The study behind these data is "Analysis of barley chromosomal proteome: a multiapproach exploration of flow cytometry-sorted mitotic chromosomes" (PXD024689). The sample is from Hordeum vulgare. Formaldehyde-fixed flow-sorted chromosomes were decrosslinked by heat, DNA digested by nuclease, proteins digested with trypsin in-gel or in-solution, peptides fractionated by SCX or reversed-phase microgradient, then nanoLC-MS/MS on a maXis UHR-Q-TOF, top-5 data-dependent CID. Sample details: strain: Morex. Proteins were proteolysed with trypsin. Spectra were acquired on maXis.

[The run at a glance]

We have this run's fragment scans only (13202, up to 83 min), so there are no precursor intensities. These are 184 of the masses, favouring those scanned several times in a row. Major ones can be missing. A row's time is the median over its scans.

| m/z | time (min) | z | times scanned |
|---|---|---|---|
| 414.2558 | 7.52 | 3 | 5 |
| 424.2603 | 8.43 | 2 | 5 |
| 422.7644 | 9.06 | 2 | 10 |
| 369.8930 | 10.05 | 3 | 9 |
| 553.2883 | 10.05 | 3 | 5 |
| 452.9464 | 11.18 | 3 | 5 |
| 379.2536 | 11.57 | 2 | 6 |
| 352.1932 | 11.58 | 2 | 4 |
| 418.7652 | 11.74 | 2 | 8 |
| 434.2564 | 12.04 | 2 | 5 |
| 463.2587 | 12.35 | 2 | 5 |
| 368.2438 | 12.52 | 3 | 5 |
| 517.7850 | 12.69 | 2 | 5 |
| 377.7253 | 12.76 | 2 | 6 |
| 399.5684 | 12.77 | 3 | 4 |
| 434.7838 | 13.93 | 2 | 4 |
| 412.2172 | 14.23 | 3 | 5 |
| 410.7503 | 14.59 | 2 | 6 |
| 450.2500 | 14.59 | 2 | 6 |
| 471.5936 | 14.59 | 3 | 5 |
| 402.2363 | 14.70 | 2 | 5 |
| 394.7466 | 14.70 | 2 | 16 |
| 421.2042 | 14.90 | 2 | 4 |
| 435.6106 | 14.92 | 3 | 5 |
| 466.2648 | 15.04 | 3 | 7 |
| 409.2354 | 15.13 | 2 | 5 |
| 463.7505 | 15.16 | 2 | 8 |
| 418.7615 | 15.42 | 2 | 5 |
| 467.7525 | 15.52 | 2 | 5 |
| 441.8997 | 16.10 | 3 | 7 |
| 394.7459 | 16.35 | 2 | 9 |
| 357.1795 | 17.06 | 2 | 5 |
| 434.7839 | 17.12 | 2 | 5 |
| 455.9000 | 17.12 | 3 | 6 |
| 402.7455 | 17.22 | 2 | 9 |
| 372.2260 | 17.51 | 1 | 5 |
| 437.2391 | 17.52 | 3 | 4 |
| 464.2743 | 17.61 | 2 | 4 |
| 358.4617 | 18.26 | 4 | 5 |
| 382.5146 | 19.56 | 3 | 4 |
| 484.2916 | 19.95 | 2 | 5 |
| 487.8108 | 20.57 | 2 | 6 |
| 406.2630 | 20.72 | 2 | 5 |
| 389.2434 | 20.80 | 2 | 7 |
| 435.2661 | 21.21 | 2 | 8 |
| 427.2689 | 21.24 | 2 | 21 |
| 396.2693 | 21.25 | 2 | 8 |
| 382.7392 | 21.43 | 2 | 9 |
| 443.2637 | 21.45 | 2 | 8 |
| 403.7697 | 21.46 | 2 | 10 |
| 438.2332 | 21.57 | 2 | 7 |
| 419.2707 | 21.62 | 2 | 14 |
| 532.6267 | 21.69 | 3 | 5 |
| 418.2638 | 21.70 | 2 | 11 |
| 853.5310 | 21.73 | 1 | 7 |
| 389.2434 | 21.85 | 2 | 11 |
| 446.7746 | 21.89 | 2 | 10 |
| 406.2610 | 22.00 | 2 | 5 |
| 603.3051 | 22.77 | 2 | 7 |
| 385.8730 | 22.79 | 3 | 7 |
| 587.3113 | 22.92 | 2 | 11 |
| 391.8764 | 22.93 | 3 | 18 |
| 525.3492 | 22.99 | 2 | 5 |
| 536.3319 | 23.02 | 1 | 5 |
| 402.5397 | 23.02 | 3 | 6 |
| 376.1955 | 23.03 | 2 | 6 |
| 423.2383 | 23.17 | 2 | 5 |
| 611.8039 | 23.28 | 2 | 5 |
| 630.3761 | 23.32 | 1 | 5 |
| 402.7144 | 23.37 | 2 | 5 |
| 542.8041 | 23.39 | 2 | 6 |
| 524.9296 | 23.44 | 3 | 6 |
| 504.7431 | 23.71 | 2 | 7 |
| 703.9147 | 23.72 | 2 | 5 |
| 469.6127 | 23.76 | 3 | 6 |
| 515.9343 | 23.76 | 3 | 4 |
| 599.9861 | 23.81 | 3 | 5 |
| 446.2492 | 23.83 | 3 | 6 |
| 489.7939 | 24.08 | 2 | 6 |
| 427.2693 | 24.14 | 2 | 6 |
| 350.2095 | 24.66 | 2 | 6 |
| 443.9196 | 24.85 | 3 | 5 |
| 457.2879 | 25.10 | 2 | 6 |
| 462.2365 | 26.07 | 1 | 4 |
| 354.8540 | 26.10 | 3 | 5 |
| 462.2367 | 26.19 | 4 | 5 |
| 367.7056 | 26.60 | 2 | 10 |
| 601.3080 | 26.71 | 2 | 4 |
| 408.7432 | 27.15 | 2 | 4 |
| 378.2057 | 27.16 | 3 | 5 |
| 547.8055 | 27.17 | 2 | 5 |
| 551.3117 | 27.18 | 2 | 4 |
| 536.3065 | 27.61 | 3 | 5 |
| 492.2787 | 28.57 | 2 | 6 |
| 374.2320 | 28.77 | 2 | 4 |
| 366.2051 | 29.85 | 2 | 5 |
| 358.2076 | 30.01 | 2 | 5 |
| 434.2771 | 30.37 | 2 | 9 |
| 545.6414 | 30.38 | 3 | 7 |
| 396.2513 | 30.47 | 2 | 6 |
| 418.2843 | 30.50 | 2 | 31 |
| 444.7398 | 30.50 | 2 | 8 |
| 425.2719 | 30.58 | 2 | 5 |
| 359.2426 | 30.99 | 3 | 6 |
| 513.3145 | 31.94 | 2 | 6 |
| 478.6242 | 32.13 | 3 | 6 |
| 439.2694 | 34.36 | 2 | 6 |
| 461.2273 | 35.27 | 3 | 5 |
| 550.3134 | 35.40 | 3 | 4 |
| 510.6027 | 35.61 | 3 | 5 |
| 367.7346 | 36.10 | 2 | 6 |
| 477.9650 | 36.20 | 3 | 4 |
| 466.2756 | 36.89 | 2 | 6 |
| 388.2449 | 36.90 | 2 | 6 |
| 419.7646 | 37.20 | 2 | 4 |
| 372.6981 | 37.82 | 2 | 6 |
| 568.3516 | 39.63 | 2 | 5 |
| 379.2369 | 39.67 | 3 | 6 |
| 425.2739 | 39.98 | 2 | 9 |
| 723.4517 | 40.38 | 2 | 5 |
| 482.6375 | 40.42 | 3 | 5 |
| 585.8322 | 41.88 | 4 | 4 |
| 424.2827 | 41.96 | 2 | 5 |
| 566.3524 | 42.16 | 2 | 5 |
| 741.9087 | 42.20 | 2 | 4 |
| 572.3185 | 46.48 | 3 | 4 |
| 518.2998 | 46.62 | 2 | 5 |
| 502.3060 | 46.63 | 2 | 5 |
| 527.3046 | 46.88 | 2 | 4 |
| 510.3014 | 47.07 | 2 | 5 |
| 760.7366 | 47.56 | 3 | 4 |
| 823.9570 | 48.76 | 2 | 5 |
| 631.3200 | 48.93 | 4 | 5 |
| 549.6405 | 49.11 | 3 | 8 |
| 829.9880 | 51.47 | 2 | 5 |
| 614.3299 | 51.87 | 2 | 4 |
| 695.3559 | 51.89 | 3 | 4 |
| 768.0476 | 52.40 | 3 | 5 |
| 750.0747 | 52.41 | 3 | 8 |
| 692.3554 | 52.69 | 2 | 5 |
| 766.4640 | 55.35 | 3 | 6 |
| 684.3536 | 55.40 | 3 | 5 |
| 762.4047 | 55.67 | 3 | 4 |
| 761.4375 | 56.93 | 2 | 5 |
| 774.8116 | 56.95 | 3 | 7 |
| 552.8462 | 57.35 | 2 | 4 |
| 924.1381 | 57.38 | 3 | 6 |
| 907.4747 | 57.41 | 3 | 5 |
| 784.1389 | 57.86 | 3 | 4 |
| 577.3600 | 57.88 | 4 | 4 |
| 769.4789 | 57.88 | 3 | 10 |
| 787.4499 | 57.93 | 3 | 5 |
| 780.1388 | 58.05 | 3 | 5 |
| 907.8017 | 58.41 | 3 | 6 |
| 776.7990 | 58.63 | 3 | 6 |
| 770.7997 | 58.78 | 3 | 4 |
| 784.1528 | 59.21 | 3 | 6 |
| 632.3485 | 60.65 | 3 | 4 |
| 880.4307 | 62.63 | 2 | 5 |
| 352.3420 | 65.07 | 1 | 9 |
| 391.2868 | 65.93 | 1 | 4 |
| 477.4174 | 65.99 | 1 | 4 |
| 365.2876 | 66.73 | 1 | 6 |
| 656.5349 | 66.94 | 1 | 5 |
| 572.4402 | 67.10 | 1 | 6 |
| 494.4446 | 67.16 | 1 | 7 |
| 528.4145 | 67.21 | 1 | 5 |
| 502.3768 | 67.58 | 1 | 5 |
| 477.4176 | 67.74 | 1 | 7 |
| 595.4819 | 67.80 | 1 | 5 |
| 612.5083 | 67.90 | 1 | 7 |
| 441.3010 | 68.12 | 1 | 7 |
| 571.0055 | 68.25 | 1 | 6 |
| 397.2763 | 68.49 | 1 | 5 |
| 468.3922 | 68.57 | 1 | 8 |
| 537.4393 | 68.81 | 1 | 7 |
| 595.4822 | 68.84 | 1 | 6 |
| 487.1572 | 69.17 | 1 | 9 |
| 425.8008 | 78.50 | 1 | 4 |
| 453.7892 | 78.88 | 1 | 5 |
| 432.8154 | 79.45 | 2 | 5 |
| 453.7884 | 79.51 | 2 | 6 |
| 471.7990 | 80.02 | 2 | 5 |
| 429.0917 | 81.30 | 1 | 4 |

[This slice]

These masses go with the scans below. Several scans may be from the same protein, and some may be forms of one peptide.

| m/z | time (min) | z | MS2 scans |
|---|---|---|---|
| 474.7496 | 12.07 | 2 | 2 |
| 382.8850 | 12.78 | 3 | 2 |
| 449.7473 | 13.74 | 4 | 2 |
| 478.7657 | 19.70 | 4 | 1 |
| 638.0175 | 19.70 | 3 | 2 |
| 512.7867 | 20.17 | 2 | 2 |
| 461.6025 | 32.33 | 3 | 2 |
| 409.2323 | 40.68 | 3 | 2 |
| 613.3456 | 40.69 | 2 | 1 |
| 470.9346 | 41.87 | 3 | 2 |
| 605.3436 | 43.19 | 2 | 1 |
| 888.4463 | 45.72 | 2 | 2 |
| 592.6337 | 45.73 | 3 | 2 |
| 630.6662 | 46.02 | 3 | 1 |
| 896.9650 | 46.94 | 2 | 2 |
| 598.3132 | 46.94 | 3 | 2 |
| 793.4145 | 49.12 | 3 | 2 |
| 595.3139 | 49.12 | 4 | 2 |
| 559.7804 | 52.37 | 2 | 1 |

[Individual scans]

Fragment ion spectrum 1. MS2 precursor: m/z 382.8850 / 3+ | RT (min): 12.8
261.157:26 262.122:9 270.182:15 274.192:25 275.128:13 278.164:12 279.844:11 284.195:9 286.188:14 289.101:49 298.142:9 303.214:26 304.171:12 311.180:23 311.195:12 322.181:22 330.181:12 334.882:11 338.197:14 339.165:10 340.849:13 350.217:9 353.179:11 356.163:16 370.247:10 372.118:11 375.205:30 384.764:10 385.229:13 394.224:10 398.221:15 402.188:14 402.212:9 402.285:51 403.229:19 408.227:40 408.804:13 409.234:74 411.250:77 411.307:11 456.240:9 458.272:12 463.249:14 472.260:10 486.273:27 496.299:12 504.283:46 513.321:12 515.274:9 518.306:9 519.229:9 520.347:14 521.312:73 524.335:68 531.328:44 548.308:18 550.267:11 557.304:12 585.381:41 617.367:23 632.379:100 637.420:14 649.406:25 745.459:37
Assigned peaks:
ion	m/z
y2	303.214
y3	402.285
y4	531.328
y5	632.379
y6	745.459
b4	402.188
b5	515.274
y2-NH3	286.188
y4-H2O	513.321
int. GAC[Carbamidomethyl]	289.101
int. TEVR	486.273
Best hit: LGAC[Carbamidomethyl]LTEVRK 0.99
From: a variant or close relative of S-adenosylmethionine synthase 3 (SAM3, Q4LB22)

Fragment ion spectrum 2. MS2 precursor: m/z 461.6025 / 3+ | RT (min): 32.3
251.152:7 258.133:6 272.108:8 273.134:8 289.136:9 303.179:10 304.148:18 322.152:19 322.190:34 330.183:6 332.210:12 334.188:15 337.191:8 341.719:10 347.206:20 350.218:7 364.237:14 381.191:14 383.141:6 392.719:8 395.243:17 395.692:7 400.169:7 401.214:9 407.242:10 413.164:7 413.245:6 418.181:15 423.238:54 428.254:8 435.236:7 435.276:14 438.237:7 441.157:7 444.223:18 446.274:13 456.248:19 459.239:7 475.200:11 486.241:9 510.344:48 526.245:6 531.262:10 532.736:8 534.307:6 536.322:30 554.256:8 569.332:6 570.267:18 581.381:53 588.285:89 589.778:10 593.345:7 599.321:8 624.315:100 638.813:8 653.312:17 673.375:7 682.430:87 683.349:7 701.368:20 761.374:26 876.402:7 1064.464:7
Assigned peaks:
ion	m/z
y4	510.344
y5	581.381
y6	682.430
y6(2+)	341.719
b2	289.136
b3	418.181
b4	531.262
b5	588.285
b6	701.368
b2-NH3	272.108
b3-H2O	400.169
b5-H2O	570.267
b6-H2O	683.349
a6	673.375
int. ALH	322.190
int. LHI	364.237
int. ELGI	413.245
int. TALH	423.238
int. KELG	428.254
int. ALHI	435.276
Best hit: C[Carbamidomethyl]KELGITALHIK 0.99
From: 30S ribosomal protein S11, chloroplastic (F2DFA6)
Further peaks fit a co-eluting peptide: MLSPHVLGMDHYNTAR, charge 4, m/z 461.23; its peaks: y3 347.206, y5 624.315, y6 761.374, y7 876.402, y9 1064.464

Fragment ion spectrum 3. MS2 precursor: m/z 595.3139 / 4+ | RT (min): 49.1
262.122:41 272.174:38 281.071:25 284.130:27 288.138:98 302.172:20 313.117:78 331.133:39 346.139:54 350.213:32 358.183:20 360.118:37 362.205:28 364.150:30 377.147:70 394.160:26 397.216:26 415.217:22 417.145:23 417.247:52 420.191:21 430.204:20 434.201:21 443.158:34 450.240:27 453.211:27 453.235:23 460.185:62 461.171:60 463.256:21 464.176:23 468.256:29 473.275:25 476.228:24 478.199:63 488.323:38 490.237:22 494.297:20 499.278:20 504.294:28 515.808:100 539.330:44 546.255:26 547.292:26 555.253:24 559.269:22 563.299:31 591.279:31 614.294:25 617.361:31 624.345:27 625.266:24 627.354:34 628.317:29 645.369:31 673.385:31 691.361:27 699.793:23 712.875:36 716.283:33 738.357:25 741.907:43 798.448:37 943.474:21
Assigned peaks:
ion	m/z
y4	488.323
y5	617.361
y9(2+)	515.808
y12(2+)	673.385
y13(2+)	741.907
y14(2+)	798.448
b4	420.191
b3-H2O	288.138
Best hit: ASFNDTFIHVTDLSGRETLVR 0.90
From: 30S ribosomal protein S11, chloroplastic (F2DFA6)

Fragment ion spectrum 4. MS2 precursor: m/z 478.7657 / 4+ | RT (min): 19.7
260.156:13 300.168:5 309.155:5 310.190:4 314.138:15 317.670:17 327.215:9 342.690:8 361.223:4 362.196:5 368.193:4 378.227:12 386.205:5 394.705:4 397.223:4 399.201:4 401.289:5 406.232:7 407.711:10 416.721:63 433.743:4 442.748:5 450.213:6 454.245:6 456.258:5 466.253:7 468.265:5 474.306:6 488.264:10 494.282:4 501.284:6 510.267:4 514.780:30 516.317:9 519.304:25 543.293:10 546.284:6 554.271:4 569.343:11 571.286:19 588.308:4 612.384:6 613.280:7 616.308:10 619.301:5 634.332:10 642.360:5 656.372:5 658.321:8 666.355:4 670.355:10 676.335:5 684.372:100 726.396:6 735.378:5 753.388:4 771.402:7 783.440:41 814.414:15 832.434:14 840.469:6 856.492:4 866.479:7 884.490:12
Assigned peaks:
ion	m/z
y4	519.304
y4(2+)	260.156
y5	634.332
y5(2+)	317.670
y6	735.378
y6(2+)	368.193
y7	832.434
y7(2+)	416.721
y8(2+)	466.253
y9(2+)	514.780
b3	327.215
b5	569.343
b6	684.372
b6(2+)	342.690
b7	783.440
b8	884.490
b8(2+)	442.748
y5-NH3(2+)	309.155
y7-H2O	814.414
y7-H2O(2+)	407.711
b3-NH3	310.190
b6-H2O	666.355
b8-H2O	866.479
b8-H2O(2+)	433.743
a6	656.372
a8	856.492
int. PTD	314.138
int. GRIE	456.258
int. PTDSTR	658.321
Best hit: IGRIEDVTPVPTDSTRR 0.99
From: 30S ribosomal protein S11, chloroplastic (F2DFA6)

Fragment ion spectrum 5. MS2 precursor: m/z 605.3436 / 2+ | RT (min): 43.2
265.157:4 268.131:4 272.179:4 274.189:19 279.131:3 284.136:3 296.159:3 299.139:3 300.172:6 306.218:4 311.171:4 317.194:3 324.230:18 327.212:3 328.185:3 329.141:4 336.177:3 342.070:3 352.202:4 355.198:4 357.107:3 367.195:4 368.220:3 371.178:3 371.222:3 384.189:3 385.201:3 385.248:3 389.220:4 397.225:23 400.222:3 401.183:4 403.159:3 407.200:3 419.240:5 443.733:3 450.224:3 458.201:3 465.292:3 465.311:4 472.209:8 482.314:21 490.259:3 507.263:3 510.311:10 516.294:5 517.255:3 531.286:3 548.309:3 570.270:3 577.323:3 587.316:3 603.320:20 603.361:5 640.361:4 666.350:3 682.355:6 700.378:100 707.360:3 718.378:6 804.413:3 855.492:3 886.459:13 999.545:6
Assigned peaks:
ion	m/z
y3	317.194
y5	516.294
y6	603.320
y7	700.378
y8	886.459
y8(2+)	443.733
y9	999.545
b3	324.230
b4	510.311
y3-NH3	300.172
b3-H2O	306.218
a4	482.314
int. PSAQ	384.189
int. PLW	397.225
Best hit: LPLWPSAQAAR 0.99
From: fructokinase (LOC123418376, A0A8I6WER7)

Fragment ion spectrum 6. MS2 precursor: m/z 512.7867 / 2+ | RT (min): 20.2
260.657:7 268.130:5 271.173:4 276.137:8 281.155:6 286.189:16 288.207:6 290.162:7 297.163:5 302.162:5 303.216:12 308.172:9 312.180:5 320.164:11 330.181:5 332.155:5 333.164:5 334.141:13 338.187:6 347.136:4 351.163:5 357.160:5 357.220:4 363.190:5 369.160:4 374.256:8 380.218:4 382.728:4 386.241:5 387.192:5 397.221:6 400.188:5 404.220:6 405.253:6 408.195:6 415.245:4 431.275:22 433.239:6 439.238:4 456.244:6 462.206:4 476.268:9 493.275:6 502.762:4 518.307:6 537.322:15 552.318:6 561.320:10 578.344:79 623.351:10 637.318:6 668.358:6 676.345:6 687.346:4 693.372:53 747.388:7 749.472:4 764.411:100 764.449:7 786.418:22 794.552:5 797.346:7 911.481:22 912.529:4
Assigned peaks:
ion	m/z
y2	303.216
y3	431.275
y4	578.344
y5	693.372
y6	764.411
y7	911.481
y7(2+)	456.244
y2-NH3	286.189
y4-NH3	561.320
y5-NH3	676.345
y5-H2O(2+)	338.187
y6-NH3	747.388
int. FQ	276.137
int. FAD	334.141
Best hit: LFADFQKR 0.99
From: Aspartate aminotransferase (LOC123401852, A0A8I7BG65)

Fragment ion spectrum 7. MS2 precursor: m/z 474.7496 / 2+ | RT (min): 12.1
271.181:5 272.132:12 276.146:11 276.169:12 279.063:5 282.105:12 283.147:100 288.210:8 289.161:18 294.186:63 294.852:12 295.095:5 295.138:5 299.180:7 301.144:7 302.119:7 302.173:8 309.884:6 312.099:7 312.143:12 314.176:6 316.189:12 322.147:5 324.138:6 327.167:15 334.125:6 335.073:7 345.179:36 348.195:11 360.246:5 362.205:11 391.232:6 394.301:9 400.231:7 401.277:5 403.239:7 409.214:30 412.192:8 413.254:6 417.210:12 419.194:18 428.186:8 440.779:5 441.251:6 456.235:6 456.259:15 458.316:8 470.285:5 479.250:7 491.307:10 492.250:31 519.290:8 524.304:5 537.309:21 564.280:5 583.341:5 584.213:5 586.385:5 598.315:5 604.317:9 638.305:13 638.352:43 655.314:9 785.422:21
Assigned peaks:
ion	m/z
y2	294.186
y3	409.214
y4	537.309
y5	638.352
y6	785.422
b3	412.192
b5	655.314
y4-H2O	519.290
a2	283.147
int. TKD	345.179
int. FTKD	492.250
Best hit: YFTKDFK 0.99
From: fructokinase (LOC123418376, A0A8I6WER7)

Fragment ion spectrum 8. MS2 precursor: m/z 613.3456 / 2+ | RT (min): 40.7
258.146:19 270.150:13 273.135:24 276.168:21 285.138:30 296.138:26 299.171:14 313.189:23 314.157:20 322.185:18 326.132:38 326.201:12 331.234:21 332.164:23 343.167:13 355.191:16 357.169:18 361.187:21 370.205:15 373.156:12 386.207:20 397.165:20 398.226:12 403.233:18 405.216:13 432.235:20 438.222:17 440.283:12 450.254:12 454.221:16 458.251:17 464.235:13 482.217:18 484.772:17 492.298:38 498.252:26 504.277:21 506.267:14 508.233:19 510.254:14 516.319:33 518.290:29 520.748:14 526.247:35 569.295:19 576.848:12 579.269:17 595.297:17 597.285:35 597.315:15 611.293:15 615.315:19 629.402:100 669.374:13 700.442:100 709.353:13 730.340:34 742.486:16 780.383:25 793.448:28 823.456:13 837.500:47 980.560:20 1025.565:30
Assigned peaks:
ion	m/z
y3	403.233
y4	516.319
y5	629.402
y6	700.442
y7	837.500
y8(2+)	484.772
y9	1025.565
b3	258.146
b5	526.247
b6	597.285
b8	823.456
y3-NH3	386.207
y9-H2O(2+)	504.277
b5-H2O	508.233
b6-H2O	579.269
a5	498.252
int. GMH	326.132
int. GMHA	397.165
Best hit: SIGMHALLLDR 0.99
From: Haloacid dehalogenase-like hydrolase domain-containing protein 3 (LOC123407716, M0YTF7)
Further peaks fit a co-eluting peptide: HSAWLGGAILAK, charge 2, m/z 612.35; its peaks: b3 296.138, y3 331.234, b4 482.217, y8 742.486, b8 780.383

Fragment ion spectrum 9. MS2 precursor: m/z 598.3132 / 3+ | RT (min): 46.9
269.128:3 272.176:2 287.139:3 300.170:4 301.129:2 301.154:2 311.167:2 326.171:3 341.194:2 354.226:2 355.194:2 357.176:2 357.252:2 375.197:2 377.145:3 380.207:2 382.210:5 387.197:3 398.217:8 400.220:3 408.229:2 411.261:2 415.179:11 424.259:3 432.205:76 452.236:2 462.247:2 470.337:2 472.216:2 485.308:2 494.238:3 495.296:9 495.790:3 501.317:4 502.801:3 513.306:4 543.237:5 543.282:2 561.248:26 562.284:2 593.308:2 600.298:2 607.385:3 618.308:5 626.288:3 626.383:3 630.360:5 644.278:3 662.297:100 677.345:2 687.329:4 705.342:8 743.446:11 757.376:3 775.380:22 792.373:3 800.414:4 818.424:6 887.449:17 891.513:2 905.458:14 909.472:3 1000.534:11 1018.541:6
Assigned peaks:
ion	m/z
y3	432.205
y4	561.248
y5	662.297
y6	775.380
b3	398.217
b5	618.308
b6	705.342
b7	818.424
b8	905.458
b9	1018.541
y3-NH3	415.179
y4-H2O	543.237
y6-H2O	757.376
b3-H2O	380.207
b5-H2O	600.298
b6-H2O	687.329
b7-H2O	800.414
b8-H2O	887.449
b9-H2O	1000.534
a6	677.345
int. HY	301.129
Best hit: IFHYGSISLITEPC[Carbamidomethyl]R 0.99
From: fructokinase (LOC123418376, A0A8I6WER7)

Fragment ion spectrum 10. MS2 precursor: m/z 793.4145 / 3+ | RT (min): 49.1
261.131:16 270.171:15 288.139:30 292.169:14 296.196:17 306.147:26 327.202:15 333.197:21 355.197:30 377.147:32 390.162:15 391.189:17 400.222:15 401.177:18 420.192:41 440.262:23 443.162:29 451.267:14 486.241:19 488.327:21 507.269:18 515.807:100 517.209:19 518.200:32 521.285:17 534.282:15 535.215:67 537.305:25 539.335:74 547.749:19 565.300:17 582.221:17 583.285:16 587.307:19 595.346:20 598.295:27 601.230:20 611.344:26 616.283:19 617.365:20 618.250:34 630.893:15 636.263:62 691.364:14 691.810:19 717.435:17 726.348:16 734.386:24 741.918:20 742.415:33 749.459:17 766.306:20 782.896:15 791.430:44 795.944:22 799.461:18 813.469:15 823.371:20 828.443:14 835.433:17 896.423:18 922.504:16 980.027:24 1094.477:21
Same neutral mass as scan 3, in a different charge state and at about the same time. The peaks in common include scan 3's b4, y4, y5, y9(2+) and y13(2+).
Assigned peaks:
ion	m/z
y4	488.327
y5	617.365
y9(2+)	515.807
y13(2+)	741.918
y16(2+)	922.504
y17(2+)	980.027
b3	306.147
b4	420.192
b5	535.215
b6	636.263
b8	896.423
y7-NH3	813.469
b3-H2O	288.139
b5-H2O	517.209
b5-NH3	518.200
b6-H2O	618.250
b7-NH3	766.306
int. FND	377.147
int. IHVT	451.267
y13(2+) 13C	742.415
Best hit: ASFNDTFIHVTDLSGRETLVR 0.90
From: 30S ribosomal protein S11, chloroplastic (F2DFA6)

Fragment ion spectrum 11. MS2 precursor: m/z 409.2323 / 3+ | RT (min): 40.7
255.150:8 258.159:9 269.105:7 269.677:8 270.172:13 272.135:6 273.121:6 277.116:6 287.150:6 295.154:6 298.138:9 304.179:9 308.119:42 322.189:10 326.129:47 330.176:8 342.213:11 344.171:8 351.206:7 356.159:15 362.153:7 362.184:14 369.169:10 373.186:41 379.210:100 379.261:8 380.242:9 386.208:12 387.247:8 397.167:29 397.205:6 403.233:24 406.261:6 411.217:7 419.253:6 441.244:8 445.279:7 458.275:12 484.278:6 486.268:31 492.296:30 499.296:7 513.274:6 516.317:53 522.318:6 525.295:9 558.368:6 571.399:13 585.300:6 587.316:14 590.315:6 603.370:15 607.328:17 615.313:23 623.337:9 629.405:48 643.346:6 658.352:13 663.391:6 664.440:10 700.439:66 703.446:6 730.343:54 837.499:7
Same neutral mass as scan 8, at another charge and at about the same time. Shared peaks include that scan's y3, y4, y5, y6 and y7.
Assigned peaks:
ion	m/z
y3	403.233
y4	516.317
y5	629.405
y6	700.439
y7	837.499
y7(2+)	419.253
y2-H2O	272.135
y2-NH3	273.121
y3-NH3	386.208
y4-NH3	499.296
y6-NH3(2+)	342.213
int. HAL	322.189
int. GMH	326.129
int. GMHA	397.167
Best hit: SIGMHALLLDR 0.99
From: Haloacid dehalogenase-like hydrolase domain-containing protein 3 (LOC123407716, M0YTF7)

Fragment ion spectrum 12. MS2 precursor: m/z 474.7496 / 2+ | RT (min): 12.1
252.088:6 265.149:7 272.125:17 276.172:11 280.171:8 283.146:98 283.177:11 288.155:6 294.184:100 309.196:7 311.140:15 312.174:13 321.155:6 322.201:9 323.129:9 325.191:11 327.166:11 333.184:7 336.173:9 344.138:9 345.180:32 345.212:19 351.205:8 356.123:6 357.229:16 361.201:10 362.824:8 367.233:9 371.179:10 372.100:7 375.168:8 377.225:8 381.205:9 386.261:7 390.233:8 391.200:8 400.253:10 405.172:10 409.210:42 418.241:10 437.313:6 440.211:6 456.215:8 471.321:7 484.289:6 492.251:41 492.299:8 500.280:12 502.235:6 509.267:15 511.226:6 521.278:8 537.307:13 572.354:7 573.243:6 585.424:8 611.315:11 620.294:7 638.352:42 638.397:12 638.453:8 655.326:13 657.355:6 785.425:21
Same precursor as scan 7 and at about the same time. Shared peaks include that scan's y2, y3, y4, y5 and y6.
Assigned peaks:
ion	m/z
y2	294.184
y3	409.210
y4	537.307
y5	638.352
y6	785.425
b2	311.140
y2-H2O	276.172
y3-H2O	391.200
a2	283.146
int. TKD-H2O	327.166
int. TKD	345.180
int. FTKD	492.251
Best hit: YFTKDFK 0.99
From: fructokinase (LOC123418376, A0A8I6WER7)

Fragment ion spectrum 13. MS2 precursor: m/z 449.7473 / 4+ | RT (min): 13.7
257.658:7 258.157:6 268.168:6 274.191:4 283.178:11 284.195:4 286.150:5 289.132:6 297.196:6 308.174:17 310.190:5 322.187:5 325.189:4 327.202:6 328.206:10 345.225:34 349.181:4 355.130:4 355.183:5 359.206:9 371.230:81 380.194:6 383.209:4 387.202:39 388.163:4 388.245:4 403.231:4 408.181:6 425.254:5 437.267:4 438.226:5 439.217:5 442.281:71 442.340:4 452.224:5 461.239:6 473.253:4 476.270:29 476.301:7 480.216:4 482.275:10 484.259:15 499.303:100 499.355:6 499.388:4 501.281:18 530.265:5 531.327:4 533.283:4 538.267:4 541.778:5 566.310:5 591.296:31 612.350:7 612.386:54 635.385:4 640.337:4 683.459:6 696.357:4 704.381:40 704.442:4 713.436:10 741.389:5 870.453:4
Assigned peaks:
ion	m/z
y2	274.191
y3	345.225
y4	442.281
y5	499.303
y6	612.386
y7	713.436
b2	258.157
b3	387.202
b4	484.259
b5	612.350
b6	741.389
y4-NH3	425.254
y5-NH3	482.275
b11-H2O(2+)	640.337
a3	359.206
int. LGP	268.168
int. GPAV	325.189
int. VTLG	371.230
int. REP	383.209
Best hit: TREPKEENVTLGPAVR 0.90
From: 30S ribosomal protein S11, chloroplastic (F2DFA6)

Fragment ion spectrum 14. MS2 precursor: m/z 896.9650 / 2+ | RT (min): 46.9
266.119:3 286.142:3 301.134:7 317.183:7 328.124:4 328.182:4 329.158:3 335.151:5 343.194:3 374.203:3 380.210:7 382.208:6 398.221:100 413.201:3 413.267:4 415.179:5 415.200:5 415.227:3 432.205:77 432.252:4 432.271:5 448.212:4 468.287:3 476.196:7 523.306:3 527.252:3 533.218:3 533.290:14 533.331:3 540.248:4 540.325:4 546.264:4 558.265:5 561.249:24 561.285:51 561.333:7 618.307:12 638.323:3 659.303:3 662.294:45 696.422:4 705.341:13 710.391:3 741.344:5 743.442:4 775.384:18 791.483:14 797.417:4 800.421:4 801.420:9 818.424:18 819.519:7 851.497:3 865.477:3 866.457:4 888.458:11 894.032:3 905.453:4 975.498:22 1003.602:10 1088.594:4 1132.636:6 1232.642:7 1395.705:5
Same neutral mass as scan 9, at another charge and at about the same time. Shared peaks include scan 9's b5, b6, b7, b8, y3, y4, y5 and y6.
Assigned peaks:
ion	m/z
y2	335.151
y3	432.205
y4	561.249
y5	662.294
y6	775.384
y7	888.458
y8	975.498
y9	1088.594
y11	1232.642
y12	1395.705
b3	398.221
b4	561.285
b5	618.307
b6	705.341
b7	818.424
b8	905.453
y3-NH3	415.179
b3-H2O	380.210
b7-H2O	800.421
a4	533.290
Best hit: IFHYGSISLITEPC[Carbamidomethyl]R 0.99
From: fructokinase (LOC123418376, A0A8I6WER7)

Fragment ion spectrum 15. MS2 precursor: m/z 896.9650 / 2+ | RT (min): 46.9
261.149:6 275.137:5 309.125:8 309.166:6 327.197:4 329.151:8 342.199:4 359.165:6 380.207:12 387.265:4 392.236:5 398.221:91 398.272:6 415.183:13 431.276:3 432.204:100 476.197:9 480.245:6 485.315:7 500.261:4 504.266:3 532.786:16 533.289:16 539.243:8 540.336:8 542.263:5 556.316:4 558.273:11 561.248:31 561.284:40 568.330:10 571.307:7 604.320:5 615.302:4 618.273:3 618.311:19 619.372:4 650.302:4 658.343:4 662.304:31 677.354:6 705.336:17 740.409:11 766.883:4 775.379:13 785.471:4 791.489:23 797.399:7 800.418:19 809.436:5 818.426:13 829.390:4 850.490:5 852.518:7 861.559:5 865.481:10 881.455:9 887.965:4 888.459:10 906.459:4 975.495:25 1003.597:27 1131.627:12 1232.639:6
Same precursor as scan 14 and at about the same time. The peaks in common include scan 14's b7, y3, y4, y5, y6, y7, y8 and y11.
Assigned peaks:
ion	m/z
y3	432.204
y4	561.248
y5	662.304
y6	775.379
y7	888.459
y8	975.495
y11	1232.639
y13(2+)	766.883
b3	398.221
b4	561.284
b5	618.311
b6	705.336
b7	818.426
b10	1131.627
y3-NH3	415.183
b3-H2O	380.207
b7-H2O	800.418
a4	533.289
parent-H2O(2+)	887.965
Best hit: IFHYGSISLITEPC[Carbamidomethyl]R 0.99
From: fructokinase (LOC123418376, A0A8I6WER7)

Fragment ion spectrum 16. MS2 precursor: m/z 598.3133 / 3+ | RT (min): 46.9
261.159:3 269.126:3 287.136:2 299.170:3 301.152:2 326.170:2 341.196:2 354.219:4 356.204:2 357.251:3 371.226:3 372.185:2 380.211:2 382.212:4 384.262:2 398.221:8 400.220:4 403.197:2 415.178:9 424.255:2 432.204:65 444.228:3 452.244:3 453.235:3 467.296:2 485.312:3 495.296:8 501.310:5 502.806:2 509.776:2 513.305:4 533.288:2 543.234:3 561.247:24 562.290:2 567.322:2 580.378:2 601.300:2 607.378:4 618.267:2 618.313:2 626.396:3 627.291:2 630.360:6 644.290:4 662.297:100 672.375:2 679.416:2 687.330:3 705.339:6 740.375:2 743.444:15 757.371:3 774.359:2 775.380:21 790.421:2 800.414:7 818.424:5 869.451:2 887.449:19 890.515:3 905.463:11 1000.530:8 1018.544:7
Same precursor as scan 9 and at about the same time. Recurring here: that scan's b6, b7, b8, b9, y3, y4, y5 and y6.
Assigned peaks:
ion	m/z
y3	432.204
y4	561.247
y5	662.297
y6	775.380
b2	261.159
b3	398.221
b5	618.313
b6	705.339
b7	818.424
b8	905.463
b8(2+)	453.235
b9	1018.544
b9(2+)	509.776
y3-NH3	415.178
y4-H2O	543.234
y5-H2O	644.290
y6-H2O	757.371
b3-H2O	380.211
b6-H2O	687.330
b7-H2O	800.414
b8-H2O	887.449
b8-H2O(2+)	444.228
b9-H2O	1000.530
Best hit: IFHYGSISLITEPC[Carbamidomethyl]R 0.99
From: fructokinase (LOC123418376, A0A8I6WER7)

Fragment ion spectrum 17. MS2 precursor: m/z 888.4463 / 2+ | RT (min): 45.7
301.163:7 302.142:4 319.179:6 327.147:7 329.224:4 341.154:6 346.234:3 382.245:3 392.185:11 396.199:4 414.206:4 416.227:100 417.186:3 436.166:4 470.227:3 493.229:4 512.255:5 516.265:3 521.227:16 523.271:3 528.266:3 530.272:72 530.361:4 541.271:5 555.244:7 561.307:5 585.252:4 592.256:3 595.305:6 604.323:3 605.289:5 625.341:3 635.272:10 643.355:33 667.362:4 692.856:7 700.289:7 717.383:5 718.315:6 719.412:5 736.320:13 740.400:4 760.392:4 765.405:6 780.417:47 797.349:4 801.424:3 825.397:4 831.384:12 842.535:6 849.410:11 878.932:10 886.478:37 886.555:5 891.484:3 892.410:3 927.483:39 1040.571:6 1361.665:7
Assigned peaks:
ion	m/z
y3	319.179
y4	416.227
y5	530.272
y6	643.355
y7	780.417
y8	927.483
y9	1040.571
y12(2+)	692.856
b3	392.185
b4	521.227
b5	635.272
b6	736.320
b7	849.410
y3-H2O	301.163
y5-H2O	512.255
y6-H2O	625.341
b6-H2O	718.315
Best hit: YLDENTIFHLNPSGR 0.99
From: S-adenosylmethionine synthase 3 (SAM3, Q4LB22) (or a close relative)

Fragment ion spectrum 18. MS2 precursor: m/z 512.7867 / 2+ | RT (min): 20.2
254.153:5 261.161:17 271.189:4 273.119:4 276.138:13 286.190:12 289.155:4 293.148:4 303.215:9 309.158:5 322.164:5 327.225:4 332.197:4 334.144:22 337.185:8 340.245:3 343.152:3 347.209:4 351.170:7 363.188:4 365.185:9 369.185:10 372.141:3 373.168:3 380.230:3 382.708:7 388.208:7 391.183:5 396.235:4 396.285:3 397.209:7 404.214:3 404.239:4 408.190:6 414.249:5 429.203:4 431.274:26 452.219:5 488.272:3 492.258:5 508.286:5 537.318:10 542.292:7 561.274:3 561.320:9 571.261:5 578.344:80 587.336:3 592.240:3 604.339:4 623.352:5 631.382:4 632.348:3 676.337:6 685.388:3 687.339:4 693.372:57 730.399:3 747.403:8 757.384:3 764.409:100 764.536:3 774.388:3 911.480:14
The same precursor as scan 6 and at about the same time. The peaks in common include that scan's y2, y3, y4, y5, y6 and y7.
Assigned peaks:
ion	m/z
y2	303.215
y3	431.274
y4	578.344
y5	693.372
y6	764.409
y6(2+)	382.708
y7	911.480
b2	261.161
b3	332.197
y2-NH3	286.190
y3-NH3	414.249
y4-NH3	561.320
int. FQ	276.138
int. FAD	334.144
Best hit: LFADFQKR 0.99
From: Aspartate aminotransferase (LOC123401852, A0A8I7BG65)

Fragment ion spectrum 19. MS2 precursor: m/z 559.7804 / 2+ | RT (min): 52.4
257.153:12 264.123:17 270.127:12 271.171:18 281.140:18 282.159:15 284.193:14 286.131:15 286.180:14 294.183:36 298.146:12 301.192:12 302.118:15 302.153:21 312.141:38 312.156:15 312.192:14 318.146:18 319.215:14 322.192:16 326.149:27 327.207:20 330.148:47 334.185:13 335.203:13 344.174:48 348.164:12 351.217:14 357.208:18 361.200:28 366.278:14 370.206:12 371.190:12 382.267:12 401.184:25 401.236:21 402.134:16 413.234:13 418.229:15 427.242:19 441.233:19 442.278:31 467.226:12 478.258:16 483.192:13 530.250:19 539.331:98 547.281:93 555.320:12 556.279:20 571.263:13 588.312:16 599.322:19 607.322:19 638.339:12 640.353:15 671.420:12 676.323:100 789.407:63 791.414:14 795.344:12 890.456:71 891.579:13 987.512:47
Assigned peaks:
ion	m/z
y2	361.200
y3	547.281
y4	676.323
y5	789.407
y6	890.456
y7	987.512
b3	330.148
y2-NH3	344.174
y3-NH3	530.250
b3-H2O	312.141
a3	302.153
int. PTI-H2O	294.183
int. PTI	312.192
int. PTIE	441.233
Best hit: MPTIEWWR 0.99
From: Haloacid dehalogenase-like hydrolase domain-containing protein 3 (LOC123407716, M0YTF7)

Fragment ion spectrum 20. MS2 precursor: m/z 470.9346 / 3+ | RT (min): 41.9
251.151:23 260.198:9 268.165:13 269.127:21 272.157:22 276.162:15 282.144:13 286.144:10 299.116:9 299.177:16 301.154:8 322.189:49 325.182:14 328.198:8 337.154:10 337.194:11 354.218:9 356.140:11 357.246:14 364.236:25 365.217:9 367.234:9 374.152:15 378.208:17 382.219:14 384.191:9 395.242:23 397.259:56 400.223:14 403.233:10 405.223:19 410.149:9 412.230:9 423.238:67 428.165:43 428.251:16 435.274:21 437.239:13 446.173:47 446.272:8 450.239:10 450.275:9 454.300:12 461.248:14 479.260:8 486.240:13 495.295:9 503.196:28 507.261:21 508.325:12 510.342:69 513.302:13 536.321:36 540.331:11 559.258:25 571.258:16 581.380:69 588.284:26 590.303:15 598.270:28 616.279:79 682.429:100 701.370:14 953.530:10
Compared with scan 2, this peptide measures about 28.00 Da heavier. The peaks in common include that scan's y4, y5 and y6. Moved by the same mass: scan 2's b3 to 446.173, b4 to 559.258, b5 to 616.279.
Assigned peaks:
ion	m/z
y2	260.198
y3	397.259
y4	510.342
y5	581.380
y6	682.429
b3	446.173
b4	559.258
b5	616.279
b2-H2O	299.116
b3-H2O	428.165
b5-H2O	598.270
a5	588.284
int. ALH	322.189
int. LHI	364.236
int. TALH	423.238
int. KELG	428.251
int. ALHI	435.274
Best hit: [Formyl]-C[Carbamidomethyl]KELGITALHIK 0.85 or none of these 0.15
From: 30S ribosomal protein S11, chloroplastic (F2DFA6)

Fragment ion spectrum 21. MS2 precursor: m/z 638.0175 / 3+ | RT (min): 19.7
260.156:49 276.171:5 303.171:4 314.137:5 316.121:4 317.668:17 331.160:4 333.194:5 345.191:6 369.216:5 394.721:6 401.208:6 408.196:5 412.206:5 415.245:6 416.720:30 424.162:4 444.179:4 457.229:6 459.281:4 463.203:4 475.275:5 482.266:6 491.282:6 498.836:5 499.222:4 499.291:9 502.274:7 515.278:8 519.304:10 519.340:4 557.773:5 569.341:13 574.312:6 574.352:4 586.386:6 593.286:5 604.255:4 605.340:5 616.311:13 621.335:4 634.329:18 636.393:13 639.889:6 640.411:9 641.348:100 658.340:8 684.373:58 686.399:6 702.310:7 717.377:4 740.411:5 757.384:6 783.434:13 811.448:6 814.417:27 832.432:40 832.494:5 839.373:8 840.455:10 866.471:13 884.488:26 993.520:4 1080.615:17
The same neutral mass as scan 4, at another charge and at about the same time. Shared peaks include scan 4's b7, b8, y4, y4(2+), y5, y5(2+), y7 and y7(2+).
Assigned peaks:
ion	m/z
y4	519.304
y4(2+)	260.156
y5	634.329
y5(2+)	317.668
y7	832.432
y7(2+)	416.720
b5	569.341
b6	684.373
b7	783.434
b8	884.488
b10	1080.615
y3-NH3	415.245
y4-NH3	502.274
y6-H2O	717.377
y7-H2O	814.417
b5-H2O(2+)	276.171
b8-H2O	866.471
b9-H2O(2+)	482.266
int. PTD	314.137
int. STR	345.191
int. IEDV	457.229
Best hit: IGRIEDVTPVPTDSTRR 0.90
From: 30S ribosomal protein S11, chloroplastic (F2DFA6)

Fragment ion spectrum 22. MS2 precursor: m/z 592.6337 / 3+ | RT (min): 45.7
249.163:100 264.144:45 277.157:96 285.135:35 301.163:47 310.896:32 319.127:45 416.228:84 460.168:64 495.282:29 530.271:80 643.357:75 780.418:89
The same neutral mass as scan 17, at another charge and at about the same time. The peaks in common include that scan's y4, y5, y6 and y7.
Assigned peaks:
ion	m/z
y4	416.228
y5	530.271
y6	643.357
y7	780.418
b2	277.157
y3-H2O	301.163
a2	249.163
int. FH	285.135
int. DENT	460.168
Best hit: YLDENTIFHLNPSGR 0.90
From: S-adenosylmethionine synthase 3 (SAM3, Q4LB22) (or a close relative)

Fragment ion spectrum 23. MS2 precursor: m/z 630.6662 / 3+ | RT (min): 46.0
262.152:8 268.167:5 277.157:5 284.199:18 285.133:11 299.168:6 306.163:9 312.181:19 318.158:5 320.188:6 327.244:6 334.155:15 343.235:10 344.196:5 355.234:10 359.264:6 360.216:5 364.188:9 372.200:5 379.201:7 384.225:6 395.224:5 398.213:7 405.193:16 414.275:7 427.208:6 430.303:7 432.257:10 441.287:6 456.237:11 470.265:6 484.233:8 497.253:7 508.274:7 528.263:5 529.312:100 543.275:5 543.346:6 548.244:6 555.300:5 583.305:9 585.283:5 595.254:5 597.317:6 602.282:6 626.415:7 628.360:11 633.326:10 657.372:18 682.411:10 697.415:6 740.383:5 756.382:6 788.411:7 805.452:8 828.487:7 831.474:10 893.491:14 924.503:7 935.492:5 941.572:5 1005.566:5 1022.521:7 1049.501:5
Assigned peaks:
ion	m/z
y2	262.152
y4	432.257
y5	529.312
y6	657.372
y7	788.411
y8	935.492
y9	1022.521
b3	284.199
b4	355.234
y3-NH3	344.196
y6-H2O(2+)	320.188
b15-H2O(2+)	756.382
a4	327.244
int. PAV	268.167
Best hit: LAVAGAFHTSFMQPAVSR 0.99
From: Malonyl-CoA:ACP transacylase (MAT) domain-containing protein (LOC123448873, A0A8I6XCW4)

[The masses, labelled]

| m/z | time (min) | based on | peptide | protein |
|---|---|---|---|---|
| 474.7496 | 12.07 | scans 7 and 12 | YFTKDFK | fructokinase (A0A8I6WER7) |
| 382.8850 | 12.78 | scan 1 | LGAC[Carbamidomethyl]LTEVRK | a variant or close relative of SAM3 |
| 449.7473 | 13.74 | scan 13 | TREPKEENVTLGPAVR | 30S ribosomal protein S11, chloroplastic (F2DFA6) |
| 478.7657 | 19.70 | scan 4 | IGRIEDVTPVPTDSTRR | 30S ribosomal protein S11, chloroplastic (F2DFA6) |
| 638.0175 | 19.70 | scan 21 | IGRIEDVTPVPTDSTRR | 30S ribosomal protein S11, chloroplastic (F2DFA6) |
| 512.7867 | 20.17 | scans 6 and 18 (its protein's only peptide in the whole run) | LFADFQKR | Aspartate aminotransferase (A0A8I7BG65) (rests on one peptide) |
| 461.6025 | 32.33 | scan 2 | C[Carbamidomethyl]KELGITALHIK | 30S ribosomal protein S11, chloroplastic (F2DFA6) |
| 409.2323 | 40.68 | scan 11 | SIGMHALLLDR | Haloacid dehalogenase-like hydrolase domain-containing protein 3 (M0YTF7) |
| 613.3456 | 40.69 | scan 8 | SIGMHALLLDR | Haloacid dehalogenase-like hydrolase domain-containing protein 3 (M0YTF7) |
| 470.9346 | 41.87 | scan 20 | [Formyl]-C[Carbamidomethyl]KELGITALHIK | 30S ribosomal protein S11, chloroplastic (F2DFA6) |
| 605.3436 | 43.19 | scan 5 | LPLWPSAQAAR | fructokinase (A0A8I6WER7) |
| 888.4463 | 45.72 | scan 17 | YLDENTIFHLNPSGR | SAM3 (or a close relative) |
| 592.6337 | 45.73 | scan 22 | YLDENTIFHLNPSGR | SAM3 (or a close relative) |
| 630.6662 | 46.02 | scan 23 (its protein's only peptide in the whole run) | LAVAGAFHTSFMQPAVSR | Malonyl-CoA:ACP transacylase (MAT) domain-containing protein (A0A8I6XCW4) (rests on one peptide) |
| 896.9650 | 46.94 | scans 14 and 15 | IFHYGSISLITEPC[Carbamidomethyl]R | fructokinase (A0A8I6WER7) |
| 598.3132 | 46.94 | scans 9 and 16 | IFHYGSISLITEPC[Carbamidomethyl]R | fructokinase (A0A8I6WER7) |
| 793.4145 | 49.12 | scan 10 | ASFNDTFIHVTDLSGRETLVR | 30S ribosomal protein S11, chloroplastic (F2DFA6) |
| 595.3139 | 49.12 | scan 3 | ASFNDTFIHVTDLSGRETLVR | 30S ribosomal protein S11, chloroplastic (F2DFA6) |
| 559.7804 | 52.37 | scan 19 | MPTIEWWR | Haloacid dehalogenase-like hydrolase domain-containing protein 3 (M0YTF7) |

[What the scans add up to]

- Scans 1, 17 and 22: 2 peptides of S-adenosylmethionine synthase 3 (SAM3, Q4LB22) or of its close relatives.
- Scans 2, 3, 4, 10, 13, 20 and 21: 4 peptides of 30S ribosomal protein S11, chloroplastic (F2DFA6). These scans cover residues 7-22, 35-55, 85-96 and 126-142 of its 151 residues.
- Scans 5, 7, 9, 12, 14, 15 and 16: 3 peptides of fructokinase (LOC123418376, A0A8I6WER7). These scans cover residues 146-160, 185-195 and 251-257 of its 337 residues.
- Scans 8, 11 and 19: 2 peptides of Haloacid dehalogenase-like hydrolase domain-containing protein 3 (LOC123407716, M0YTF7). These scans cover residues 70-77 and 209-219 of its 271 residues.